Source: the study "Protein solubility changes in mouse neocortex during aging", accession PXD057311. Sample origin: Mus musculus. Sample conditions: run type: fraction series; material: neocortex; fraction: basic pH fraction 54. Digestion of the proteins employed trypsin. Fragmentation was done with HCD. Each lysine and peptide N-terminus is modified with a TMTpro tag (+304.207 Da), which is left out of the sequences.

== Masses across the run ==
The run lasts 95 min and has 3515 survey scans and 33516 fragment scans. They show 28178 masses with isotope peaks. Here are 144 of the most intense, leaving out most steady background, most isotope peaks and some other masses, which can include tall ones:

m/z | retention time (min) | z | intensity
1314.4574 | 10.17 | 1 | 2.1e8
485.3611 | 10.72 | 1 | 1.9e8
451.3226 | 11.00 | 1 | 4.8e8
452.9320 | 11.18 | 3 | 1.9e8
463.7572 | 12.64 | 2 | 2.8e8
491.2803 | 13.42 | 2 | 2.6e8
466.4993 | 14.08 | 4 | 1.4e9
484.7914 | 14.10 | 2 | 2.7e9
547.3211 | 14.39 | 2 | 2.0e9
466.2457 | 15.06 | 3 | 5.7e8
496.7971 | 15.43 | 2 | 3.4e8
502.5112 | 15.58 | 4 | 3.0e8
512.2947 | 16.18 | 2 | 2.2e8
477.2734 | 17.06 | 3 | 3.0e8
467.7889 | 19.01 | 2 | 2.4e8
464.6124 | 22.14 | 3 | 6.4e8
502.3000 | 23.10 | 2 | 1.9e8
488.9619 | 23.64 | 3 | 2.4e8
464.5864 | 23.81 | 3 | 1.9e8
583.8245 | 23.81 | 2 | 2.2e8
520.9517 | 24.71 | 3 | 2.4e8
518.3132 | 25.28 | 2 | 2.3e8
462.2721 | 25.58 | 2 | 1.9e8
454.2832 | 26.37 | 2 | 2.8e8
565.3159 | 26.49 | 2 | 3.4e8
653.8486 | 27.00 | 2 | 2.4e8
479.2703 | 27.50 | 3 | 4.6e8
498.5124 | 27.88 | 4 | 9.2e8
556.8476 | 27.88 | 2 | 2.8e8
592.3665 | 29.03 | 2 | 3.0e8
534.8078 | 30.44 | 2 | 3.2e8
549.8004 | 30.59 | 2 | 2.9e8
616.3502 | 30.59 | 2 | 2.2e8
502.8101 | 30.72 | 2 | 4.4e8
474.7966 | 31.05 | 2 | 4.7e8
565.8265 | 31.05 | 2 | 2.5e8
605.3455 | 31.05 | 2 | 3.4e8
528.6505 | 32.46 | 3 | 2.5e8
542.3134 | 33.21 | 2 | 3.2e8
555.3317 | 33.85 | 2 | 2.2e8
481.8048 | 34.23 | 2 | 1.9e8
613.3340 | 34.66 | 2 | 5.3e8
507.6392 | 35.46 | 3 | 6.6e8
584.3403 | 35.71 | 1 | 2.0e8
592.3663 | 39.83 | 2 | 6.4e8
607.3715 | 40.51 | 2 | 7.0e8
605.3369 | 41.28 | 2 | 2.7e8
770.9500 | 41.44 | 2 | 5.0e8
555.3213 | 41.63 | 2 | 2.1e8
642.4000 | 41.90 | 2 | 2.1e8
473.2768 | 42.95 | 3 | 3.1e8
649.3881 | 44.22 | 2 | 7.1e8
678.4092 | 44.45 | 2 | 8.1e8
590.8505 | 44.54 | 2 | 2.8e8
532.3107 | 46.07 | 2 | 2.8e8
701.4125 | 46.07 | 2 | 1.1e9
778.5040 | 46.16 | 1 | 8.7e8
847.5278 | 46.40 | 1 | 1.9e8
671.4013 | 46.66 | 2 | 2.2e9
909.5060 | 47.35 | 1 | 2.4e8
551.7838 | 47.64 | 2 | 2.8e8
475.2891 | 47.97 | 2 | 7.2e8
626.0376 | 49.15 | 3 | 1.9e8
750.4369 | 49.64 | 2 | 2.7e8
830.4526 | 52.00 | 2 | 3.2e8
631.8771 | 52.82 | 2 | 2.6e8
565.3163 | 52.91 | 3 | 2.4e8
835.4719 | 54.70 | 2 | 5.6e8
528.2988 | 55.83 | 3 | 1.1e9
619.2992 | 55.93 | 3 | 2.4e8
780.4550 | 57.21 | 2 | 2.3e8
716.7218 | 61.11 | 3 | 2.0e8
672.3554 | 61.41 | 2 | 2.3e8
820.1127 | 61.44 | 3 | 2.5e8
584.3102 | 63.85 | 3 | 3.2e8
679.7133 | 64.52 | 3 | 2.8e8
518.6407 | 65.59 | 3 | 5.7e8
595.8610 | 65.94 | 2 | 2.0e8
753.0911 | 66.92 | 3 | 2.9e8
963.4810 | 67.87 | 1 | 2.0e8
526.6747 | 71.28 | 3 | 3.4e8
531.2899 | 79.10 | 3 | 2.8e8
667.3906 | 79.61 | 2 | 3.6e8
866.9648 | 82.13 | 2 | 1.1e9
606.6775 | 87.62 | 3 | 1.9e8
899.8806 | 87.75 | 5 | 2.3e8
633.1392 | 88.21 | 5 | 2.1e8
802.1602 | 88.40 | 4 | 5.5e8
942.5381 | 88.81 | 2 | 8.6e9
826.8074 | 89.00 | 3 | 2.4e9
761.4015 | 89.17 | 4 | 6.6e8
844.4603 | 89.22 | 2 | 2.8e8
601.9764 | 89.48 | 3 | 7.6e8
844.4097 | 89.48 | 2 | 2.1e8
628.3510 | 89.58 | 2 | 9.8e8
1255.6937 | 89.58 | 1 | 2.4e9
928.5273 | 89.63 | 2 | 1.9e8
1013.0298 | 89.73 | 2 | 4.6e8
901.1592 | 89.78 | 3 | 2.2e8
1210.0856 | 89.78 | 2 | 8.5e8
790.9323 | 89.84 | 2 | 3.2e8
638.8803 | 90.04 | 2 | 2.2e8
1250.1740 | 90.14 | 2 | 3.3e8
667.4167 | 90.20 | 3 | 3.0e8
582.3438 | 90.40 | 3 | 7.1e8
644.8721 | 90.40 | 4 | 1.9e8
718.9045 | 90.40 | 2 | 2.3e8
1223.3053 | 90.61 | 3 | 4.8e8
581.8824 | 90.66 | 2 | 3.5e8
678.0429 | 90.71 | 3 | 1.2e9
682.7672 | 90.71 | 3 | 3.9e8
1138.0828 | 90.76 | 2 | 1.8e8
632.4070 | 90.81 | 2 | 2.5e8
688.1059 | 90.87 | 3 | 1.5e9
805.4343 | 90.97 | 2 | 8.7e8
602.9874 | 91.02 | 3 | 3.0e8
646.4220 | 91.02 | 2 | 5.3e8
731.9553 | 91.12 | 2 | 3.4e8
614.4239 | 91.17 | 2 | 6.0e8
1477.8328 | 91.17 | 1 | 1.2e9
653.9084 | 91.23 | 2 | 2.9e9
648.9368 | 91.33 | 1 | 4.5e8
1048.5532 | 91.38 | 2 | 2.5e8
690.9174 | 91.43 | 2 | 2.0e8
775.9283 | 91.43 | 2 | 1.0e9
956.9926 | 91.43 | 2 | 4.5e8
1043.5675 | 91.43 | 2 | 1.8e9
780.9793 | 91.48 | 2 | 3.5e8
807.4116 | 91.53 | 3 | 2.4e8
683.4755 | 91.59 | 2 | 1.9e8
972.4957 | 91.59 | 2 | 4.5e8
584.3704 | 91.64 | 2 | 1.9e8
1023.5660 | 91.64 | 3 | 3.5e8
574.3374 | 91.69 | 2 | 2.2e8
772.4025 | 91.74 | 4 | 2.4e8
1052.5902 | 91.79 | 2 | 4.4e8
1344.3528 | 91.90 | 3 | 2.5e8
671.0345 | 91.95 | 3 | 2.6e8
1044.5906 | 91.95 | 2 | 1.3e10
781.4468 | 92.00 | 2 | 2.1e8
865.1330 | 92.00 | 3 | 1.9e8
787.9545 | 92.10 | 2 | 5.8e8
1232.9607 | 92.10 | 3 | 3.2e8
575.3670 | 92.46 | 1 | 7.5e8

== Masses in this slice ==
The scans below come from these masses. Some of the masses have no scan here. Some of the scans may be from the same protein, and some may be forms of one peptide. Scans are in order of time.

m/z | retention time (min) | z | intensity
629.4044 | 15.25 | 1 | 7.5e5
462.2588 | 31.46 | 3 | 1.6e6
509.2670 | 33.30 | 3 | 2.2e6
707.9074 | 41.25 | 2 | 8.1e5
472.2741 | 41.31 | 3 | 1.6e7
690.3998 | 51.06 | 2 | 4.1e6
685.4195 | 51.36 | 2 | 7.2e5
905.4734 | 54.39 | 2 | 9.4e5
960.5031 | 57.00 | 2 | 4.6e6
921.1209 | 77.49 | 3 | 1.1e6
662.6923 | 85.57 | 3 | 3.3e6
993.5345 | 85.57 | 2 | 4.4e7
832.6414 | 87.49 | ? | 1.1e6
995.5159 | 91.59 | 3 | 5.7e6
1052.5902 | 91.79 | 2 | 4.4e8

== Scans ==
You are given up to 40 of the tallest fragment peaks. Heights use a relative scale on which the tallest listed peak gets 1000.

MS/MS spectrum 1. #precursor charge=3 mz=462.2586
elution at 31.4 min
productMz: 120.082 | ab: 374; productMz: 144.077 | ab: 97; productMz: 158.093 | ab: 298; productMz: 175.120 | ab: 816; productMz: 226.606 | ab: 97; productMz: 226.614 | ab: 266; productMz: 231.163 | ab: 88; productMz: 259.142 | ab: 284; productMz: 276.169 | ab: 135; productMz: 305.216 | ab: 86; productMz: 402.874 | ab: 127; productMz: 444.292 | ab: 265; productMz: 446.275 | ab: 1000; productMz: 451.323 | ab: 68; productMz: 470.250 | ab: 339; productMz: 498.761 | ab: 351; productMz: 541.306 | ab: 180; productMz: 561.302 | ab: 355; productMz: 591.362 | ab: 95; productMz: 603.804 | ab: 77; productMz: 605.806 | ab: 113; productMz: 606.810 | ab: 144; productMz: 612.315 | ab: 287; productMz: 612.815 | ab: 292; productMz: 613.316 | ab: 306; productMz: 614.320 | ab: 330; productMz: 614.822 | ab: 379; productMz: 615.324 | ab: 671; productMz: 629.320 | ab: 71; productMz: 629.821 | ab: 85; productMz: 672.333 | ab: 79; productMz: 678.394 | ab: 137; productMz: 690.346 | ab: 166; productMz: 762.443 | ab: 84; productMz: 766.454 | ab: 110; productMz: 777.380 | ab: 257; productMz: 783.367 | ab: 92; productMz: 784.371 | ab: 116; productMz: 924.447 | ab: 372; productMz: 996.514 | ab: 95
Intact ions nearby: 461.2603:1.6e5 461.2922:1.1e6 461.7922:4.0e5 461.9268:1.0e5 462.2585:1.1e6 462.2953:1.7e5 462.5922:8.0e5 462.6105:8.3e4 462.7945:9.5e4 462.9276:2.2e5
Annotated peaks:
446.275,y4
175.120,y1
120.082,imm(F)
924.447,y8
561.302,y5
498.761,b6++
470.250,b5++
158.093,y1-NH3
259.142,y2-NH3
777.380,y7
690.346,y6
678.394,b3-NH3
276.169,y2
996.514,b6
591.362,b2-NH3
231.163,b1++
305.216,cleaved tag
672.333,y6-H2O
Proposed peptide: RFSEDGITR
Estimated confidence: confident

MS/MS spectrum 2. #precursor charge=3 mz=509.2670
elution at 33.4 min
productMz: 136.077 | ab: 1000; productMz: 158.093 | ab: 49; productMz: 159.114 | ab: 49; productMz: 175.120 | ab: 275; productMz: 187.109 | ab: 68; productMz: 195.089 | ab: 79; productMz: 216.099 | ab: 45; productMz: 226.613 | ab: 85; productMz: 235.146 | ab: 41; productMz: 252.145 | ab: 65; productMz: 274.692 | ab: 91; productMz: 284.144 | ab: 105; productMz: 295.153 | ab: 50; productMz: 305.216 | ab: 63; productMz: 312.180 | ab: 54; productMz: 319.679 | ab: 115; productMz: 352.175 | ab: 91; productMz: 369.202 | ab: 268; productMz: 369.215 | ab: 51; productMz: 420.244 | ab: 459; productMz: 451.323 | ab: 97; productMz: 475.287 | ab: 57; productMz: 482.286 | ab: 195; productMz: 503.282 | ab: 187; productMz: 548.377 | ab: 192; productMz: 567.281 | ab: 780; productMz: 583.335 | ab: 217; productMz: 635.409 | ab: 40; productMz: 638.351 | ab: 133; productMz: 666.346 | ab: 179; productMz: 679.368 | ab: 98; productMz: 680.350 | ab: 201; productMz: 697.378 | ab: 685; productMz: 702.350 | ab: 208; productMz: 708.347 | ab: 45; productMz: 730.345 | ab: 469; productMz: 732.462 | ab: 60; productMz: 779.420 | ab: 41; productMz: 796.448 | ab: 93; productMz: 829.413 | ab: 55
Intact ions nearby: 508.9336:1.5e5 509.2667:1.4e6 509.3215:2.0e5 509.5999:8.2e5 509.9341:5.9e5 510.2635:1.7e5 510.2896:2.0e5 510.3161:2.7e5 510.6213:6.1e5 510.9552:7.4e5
Annotated peaks:
136.077,imm(Y)
567.281,b2
697.378,y6
730.345,b3
420.244,b1
175.120,y1
369.202,y3
583.335,y5
702.350,a3
680.350,y6-NH3
482.286,y4
503.282,b2-CH4SO
666.346,b3-CH4SO
679.368,y6-H2O
796.448,y7
352.175,y3-NH3
195.089,int GH
305.216,cleaved tag
829.413,b4
312.180,y2
295.153,y2-NH3
158.093,y1-NH3
216.099,int NT
779.420,y7-NH3
Proposed peptide: DM(ox)YVNTIGHR
Estimated confidence: confident

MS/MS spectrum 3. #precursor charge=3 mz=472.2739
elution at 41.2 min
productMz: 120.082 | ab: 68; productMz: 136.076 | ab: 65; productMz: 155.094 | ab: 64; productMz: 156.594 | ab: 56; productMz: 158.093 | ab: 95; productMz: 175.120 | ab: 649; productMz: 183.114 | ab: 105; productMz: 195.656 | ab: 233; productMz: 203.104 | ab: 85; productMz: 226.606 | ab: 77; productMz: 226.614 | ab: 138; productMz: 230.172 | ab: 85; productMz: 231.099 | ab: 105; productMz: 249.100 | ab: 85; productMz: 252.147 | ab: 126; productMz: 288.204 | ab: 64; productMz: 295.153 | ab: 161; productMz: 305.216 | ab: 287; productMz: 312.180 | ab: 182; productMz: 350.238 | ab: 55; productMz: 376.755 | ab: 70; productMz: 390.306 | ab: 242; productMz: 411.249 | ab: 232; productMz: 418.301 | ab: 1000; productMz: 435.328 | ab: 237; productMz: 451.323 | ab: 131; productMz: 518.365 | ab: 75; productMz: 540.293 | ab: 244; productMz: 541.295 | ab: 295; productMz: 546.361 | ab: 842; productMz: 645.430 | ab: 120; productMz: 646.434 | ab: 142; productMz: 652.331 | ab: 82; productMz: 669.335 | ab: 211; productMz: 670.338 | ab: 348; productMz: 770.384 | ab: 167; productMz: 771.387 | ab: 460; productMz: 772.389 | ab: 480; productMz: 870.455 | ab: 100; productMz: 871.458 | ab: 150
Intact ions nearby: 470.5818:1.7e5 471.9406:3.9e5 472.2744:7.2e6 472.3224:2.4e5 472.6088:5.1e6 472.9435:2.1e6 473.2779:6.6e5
Annotated peaks:
418.301,b1
546.361,b2
175.120,y1
305.216,cleaved tag
540.293,y4
390.306,a1
411.249,y3
669.335,y5
312.180,y2
770.384,y6
295.153,y2-NH3
645.430,b3
231.099,int TE
158.093,y1-NH3
203.104,int TE-CO
518.365,a2
156.594,y2++
Proposed peptide: IQVTEEVHR
Estimated confidence: confident

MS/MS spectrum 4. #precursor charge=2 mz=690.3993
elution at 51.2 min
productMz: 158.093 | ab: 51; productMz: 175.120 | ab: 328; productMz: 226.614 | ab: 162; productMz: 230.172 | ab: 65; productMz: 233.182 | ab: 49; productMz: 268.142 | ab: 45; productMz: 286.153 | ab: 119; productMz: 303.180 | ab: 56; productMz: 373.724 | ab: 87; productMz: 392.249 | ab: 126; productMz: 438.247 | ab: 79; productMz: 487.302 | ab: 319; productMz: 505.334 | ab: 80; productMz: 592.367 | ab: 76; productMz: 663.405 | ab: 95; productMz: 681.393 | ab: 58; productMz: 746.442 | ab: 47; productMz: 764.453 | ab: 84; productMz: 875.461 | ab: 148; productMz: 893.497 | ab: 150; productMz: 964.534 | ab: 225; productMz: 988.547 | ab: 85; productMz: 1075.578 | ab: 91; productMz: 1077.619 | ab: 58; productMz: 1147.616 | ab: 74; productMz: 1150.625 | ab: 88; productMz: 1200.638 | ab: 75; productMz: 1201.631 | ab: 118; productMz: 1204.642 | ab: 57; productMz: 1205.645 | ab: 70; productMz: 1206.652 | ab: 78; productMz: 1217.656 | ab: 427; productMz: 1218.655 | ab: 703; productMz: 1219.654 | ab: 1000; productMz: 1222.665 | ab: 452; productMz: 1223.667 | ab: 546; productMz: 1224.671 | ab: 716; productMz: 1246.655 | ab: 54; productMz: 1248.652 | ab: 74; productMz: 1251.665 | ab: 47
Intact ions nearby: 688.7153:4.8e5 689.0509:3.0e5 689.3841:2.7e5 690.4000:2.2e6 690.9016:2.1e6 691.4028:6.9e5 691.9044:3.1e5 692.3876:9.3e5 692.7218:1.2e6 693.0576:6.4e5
Annotated peaks:
175.120,y1
487.302,y4
964.534,b7
893.497,b6
875.461,y8
392.249,b1
286.153,y2-NH3
663.405,b4
988.547,y9
764.453,b5
505.334,b2
592.367,b3
681.393,precursor-H2O++
1077.619,b8
303.180,y2
158.093,y1-NH3
746.442,b5-H2O
Proposed peptide: SISATEAIQR
Estimated confidence: confident

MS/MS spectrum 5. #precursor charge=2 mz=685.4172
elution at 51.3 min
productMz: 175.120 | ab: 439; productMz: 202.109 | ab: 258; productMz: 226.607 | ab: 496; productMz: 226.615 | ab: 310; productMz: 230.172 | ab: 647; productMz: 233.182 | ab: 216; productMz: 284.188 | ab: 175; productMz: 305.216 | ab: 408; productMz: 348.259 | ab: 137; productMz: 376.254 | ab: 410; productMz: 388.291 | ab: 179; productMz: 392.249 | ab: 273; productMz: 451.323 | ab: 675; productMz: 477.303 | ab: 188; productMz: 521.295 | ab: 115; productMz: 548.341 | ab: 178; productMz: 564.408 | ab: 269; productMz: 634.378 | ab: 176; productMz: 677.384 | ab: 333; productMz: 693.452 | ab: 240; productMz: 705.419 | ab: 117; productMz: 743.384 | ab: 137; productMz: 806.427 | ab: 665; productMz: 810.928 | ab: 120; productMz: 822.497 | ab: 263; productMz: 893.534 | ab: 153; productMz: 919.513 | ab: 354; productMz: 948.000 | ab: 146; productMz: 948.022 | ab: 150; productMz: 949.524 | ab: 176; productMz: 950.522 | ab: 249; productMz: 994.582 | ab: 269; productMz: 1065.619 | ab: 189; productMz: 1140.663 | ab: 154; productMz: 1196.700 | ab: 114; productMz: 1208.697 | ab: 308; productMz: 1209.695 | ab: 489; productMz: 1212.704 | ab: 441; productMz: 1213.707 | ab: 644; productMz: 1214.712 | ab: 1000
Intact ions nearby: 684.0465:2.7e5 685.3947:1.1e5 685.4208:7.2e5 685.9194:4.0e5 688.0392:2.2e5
Annotated peaks:
451.323,y1
806.427,b5
376.254,b1
305.216,cleaved tag
919.513,b6
677.384,b4
994.582,y6
564.408,y2
822.497,y4
693.452,y3
477.303,b2
548.341,b3
893.534,y5
348.259,a1
Proposed peptide: ATAEELK
Estimated confidence: confident

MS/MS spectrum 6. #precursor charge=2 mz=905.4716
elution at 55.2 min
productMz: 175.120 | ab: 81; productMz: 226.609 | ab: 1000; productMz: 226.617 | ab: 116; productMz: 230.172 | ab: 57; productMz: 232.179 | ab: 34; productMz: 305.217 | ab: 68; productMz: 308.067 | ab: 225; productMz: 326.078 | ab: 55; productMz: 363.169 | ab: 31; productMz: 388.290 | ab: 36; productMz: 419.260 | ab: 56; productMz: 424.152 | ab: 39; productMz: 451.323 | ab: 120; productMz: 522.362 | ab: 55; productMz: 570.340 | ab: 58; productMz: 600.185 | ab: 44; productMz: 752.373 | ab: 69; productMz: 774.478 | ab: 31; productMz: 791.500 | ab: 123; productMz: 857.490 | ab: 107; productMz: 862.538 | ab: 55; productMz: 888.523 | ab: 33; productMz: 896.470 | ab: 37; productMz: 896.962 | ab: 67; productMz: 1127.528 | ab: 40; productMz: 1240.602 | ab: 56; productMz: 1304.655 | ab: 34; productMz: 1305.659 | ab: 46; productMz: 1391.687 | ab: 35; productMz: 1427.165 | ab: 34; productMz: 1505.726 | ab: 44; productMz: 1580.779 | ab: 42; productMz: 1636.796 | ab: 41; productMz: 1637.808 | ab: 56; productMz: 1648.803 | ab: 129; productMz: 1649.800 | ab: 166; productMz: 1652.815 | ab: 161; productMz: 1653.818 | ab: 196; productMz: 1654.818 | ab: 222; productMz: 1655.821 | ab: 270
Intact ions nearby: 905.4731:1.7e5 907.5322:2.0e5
Annotated peaks:
857.490,y8
175.120,y1
305.217,cleaved tag
896.962,precursor-NH3++
570.340,y5
1240.602,b10
419.260,b1
1305.659,y13 iso1
1127.528,b9
896.470,precursor-H2O++
1391.687,y14
1304.655,y13
Proposed peptide: NSSGSSESSLPNLAR
Estimated confidence: probable

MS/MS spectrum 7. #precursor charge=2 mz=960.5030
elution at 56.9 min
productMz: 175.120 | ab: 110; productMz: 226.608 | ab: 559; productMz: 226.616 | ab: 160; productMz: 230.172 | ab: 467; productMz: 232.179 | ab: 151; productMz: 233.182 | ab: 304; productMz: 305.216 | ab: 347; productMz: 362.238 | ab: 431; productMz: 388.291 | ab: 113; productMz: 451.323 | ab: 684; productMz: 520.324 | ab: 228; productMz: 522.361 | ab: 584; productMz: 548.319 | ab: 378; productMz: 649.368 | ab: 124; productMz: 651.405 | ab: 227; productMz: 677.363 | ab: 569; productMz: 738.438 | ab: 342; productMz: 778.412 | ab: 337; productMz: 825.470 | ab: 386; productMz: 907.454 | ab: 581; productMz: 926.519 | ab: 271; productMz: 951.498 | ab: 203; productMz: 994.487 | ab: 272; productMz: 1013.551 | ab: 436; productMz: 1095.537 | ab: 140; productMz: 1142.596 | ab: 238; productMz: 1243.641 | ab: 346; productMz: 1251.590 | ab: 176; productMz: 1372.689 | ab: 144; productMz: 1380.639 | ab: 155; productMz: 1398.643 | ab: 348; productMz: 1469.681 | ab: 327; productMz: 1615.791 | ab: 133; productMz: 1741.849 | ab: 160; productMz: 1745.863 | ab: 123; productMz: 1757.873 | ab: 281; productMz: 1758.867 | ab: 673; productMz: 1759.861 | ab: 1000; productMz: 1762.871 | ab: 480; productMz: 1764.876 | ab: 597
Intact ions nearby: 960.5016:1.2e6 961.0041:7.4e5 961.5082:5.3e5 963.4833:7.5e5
Annotated peaks:
451.323,y1
522.361,y2
907.454,b5
677.363,b3
1013.551,y7
362.238,b1
825.470,y5
548.319,b2
1398.643,b10
305.216,cleaved tag
1243.641,y9
738.438,y4
778.412,b4
1469.681,b11
994.487,b6
926.519,y6
1142.596,y8
520.324,a2
651.405,y3
951.498,precursor-H2O++
1251.590,b9-H2O
1380.639,b10-H2O
1372.689,y10
1095.537,b7
649.368,a3
Proposed peptide: GWETESTSSEAK
Estimated confidence: confident

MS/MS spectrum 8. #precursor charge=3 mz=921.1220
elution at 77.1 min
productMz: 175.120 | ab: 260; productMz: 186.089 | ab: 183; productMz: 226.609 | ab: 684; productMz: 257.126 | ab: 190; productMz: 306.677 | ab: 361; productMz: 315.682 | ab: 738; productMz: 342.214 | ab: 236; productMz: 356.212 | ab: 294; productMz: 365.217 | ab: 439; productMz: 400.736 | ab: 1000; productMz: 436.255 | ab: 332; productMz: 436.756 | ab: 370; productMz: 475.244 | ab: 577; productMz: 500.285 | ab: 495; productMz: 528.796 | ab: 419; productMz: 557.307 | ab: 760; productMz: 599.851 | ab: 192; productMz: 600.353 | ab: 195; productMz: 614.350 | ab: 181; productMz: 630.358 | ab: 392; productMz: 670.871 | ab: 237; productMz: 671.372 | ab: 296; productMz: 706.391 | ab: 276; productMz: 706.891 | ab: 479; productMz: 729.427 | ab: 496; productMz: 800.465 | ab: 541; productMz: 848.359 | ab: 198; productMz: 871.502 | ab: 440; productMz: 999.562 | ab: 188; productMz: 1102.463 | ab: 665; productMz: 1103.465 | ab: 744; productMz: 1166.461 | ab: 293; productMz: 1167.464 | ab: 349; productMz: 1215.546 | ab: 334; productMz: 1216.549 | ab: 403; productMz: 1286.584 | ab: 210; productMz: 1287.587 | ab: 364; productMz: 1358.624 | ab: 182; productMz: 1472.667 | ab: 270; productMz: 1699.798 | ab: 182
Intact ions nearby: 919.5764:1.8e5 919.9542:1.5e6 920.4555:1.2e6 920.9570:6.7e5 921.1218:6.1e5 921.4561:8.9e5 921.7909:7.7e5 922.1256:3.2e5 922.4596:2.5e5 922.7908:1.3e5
Annotated peaks:
400.736,b5++
557.307,b9++
1103.465,y9-CH4SO iso1
315.682,b3++
1102.463,y9-CH4SO
475.244,y3
800.465,b5
729.427,b4
500.285,b7++
871.502,b6
365.217,b4++
528.796,b8++
1216.549,y10-CH4SO iso1
630.358,b3
436.756,b6++ iso1
306.677,b3-H2O++
1167.464,y9 iso1
1215.546,y10-CH4SO
436.255,b6++
671.372,b11++ iso1
356.212,b4-H2O++
1166.461,y9
706.391,b12++
175.120,y1
670.871,b11++
1286.584,y11-CH4SO
848.359,y6
257.126,int AQG
999.562,b7
186.089,int QG
Proposed peptide: SHTVAAQGGINAALGNM(ox)EEDNWR
Estimated confidence: confident

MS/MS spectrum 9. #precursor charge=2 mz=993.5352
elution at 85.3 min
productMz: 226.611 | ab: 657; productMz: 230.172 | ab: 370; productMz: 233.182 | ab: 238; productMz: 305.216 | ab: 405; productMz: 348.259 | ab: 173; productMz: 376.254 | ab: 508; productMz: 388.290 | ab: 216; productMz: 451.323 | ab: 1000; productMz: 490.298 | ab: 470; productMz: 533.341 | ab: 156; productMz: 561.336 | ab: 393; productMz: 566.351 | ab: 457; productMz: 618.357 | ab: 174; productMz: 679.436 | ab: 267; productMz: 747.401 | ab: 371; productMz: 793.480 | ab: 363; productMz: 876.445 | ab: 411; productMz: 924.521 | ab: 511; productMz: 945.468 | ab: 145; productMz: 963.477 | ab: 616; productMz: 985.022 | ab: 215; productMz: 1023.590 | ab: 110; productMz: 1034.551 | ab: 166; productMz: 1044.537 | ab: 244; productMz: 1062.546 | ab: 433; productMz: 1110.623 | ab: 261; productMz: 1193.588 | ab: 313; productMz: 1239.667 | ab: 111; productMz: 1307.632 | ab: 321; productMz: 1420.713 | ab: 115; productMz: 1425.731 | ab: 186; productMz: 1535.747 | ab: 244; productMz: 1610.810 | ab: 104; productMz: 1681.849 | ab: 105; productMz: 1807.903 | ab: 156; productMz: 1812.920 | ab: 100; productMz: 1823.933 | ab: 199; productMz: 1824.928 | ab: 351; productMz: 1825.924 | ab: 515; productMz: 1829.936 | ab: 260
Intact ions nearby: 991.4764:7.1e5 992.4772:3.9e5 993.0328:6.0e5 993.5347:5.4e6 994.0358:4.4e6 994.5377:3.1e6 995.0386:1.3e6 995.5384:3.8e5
Annotated peaks:
451.323,y1
963.477,b7
924.521,y5
376.254,b1
490.298,b2
566.351,y2
1062.546,b8
876.445,b6
305.216,cleaved tag
561.336,b3
747.401,b5
793.480,y4
1307.632,b10
1193.588,b9
679.436,y3
1110.623,y7
1044.537,b8-H2O
1535.747,b12
985.022,precursor-NH3++
1425.731,y10
618.357,b4
348.259,a1
1034.551,a8
533.341,a3
945.468,b7-H2O
1420.713,b11
1239.667,y8
1023.590,y6
1610.810,y12
Proposed peptide: ANAGEESVMNLDK
Estimated confidence: confident

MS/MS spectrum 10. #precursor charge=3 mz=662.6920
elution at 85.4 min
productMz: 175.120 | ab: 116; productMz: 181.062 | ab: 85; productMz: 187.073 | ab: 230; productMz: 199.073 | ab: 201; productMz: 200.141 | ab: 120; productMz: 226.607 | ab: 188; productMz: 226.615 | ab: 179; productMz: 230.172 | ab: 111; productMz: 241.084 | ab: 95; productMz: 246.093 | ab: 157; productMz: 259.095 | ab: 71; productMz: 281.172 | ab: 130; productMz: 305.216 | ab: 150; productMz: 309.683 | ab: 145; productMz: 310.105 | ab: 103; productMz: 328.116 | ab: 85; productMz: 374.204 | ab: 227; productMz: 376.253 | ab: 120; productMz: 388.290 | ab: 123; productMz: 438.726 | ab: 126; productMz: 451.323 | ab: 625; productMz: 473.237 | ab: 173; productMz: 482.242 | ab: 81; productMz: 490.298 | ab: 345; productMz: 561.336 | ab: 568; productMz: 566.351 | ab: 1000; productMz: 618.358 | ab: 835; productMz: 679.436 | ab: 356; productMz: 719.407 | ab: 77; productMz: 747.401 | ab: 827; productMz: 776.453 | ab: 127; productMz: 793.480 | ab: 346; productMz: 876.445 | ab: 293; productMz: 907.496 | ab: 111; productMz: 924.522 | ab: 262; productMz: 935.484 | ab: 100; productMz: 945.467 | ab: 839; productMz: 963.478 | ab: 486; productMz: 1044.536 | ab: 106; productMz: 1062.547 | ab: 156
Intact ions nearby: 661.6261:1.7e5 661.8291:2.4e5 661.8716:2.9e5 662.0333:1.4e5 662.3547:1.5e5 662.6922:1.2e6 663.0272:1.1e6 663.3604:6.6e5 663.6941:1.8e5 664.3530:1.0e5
Same neutral mass as scan 9, at another charge and at about the same time. The peaks in common include that scan's b6, b7, b8, y1, y2, y3, y4 and y5.
Annotated peaks:
566.351,y2
945.467,b7-H2O
618.358,b4
747.401,b5
451.323,y1
561.336,b3
963.478,b7
679.436,y3
793.480,y4
490.298,b2
876.445,b6
924.522,y5
187.073,int GE
246.093,int MN
1062.547,b8
305.216,cleaved tag
776.453,y4-NH3
376.253,b1
907.496,y5-NH3
1044.536,b8-H2O
935.484,a7
241.084,int EE-H2O
719.407,a5
259.095,int EE
Proposed peptide: ANAGEESVMNLDK
Estimated confidence: confident

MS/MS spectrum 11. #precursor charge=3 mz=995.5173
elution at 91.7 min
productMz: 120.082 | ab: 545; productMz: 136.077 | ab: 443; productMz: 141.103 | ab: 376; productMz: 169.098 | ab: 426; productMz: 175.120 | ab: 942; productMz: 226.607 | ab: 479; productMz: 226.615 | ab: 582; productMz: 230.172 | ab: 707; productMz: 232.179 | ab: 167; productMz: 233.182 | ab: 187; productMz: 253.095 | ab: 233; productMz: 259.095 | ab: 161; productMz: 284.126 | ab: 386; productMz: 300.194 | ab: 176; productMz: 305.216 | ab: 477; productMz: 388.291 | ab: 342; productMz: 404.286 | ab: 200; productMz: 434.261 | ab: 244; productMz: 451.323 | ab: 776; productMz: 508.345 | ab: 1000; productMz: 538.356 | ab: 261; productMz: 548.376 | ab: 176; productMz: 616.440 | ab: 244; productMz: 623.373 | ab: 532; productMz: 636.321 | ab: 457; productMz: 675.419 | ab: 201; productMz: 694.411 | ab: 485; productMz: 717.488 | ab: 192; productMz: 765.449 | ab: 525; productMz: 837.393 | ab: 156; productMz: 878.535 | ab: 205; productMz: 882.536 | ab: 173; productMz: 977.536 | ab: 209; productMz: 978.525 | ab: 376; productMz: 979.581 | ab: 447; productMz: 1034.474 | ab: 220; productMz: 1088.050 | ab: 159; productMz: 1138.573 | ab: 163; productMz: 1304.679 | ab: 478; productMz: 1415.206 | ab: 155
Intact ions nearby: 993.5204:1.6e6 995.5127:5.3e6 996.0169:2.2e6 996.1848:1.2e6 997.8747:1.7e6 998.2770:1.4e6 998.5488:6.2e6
Annotated peaks:
451.323,y1
305.216,cleaved tag
538.356,y2
616.440,b3
675.419,y3
404.286,b1
717.488,b4
Proposed peptide: VLVTIEEDDTVMEESVESHSK
Estimated confidence: probable

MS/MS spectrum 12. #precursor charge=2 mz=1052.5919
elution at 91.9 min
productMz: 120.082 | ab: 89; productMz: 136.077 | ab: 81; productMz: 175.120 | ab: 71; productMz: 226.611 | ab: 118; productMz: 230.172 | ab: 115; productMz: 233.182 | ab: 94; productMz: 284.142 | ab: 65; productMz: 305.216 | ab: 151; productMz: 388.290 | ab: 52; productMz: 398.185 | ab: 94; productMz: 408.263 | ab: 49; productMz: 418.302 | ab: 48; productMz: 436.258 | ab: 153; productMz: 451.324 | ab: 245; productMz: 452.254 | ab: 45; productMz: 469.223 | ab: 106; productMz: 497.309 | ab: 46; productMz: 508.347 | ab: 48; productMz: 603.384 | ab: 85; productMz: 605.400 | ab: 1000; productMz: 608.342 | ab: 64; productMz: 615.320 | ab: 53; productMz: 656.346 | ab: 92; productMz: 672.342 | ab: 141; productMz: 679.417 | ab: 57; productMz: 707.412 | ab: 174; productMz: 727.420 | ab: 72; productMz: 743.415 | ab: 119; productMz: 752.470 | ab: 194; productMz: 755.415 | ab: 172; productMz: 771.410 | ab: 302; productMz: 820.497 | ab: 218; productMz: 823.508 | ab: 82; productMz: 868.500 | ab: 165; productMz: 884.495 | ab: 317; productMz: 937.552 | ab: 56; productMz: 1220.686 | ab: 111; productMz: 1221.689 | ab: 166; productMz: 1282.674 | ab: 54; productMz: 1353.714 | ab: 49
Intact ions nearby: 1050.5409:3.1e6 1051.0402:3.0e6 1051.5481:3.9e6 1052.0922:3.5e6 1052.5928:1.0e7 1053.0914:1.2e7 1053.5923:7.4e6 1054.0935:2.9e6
Annotated peaks:
605.400,y3
884.495,b5
771.410,b4
451.324,y1
820.497,b5-CH4SO
752.470,y4
707.412,b4-CH4SO
1221.689,y8 iso1
305.216,cleaved tag
672.342,b3
743.415,a4
1220.686,y8
469.223,int PWNA
398.185,int PWN
120.082,imm(F)
823.508,y5
136.077,imm(Y)
284.142,int PW
608.342,b3-CH4SO
937.552,y6
615.320,b2
508.347,y2
452.254,b1
Proposed peptide: M(ox)YGVLPWNAFPGK
Estimated confidence: confident

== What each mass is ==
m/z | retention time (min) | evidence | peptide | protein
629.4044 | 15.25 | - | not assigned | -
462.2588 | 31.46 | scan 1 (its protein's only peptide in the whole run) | RFSEDGITR | Kndc1 (rests on one peptide)
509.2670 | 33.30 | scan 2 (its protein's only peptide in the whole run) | DM(ox)YVNTIGHR | Eci1 (rests on one peptide)
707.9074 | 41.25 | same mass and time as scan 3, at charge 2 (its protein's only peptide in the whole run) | IQVTEEVHR | Adcy1 (rests on one peptide)
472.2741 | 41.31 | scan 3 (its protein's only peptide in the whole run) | IQVTEEVHR | Adcy1 (rests on one peptide)
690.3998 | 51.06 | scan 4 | SISATEAIQR | Nlrx1
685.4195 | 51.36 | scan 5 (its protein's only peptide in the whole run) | ATAEELK | Rassf8 (rests on one peptide)
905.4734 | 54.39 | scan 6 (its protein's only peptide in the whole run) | NSSGSSESSLPNLAR | Aak1 (rests on one peptide)
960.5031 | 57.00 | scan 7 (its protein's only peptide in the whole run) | GWETESTSSEAK | Usp54 (rests on one peptide)
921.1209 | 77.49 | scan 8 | SHTVAAQGGINAALGNM(ox)EEDNWR | Sdha
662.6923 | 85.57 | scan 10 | ANAGEESVMNLDK | Sdha
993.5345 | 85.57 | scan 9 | ANAGEESVMNLDK | Sdha
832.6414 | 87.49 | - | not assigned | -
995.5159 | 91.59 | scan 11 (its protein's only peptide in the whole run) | VLVTIEEDDTVMEESVESHSK | Nans (rests on one peptide)
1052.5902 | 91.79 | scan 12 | M(ox)YGVLPWNAFPGK | Plp1

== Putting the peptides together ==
- Scans 8, 9 and 10: 2 peptides of Succinate dehydrogenase [ubiquinone] flavoprotein subunit, mitochondrial (Sdha, Q8K2B3). These scans cover residues 98-120 and 486-498 of its 664 residues.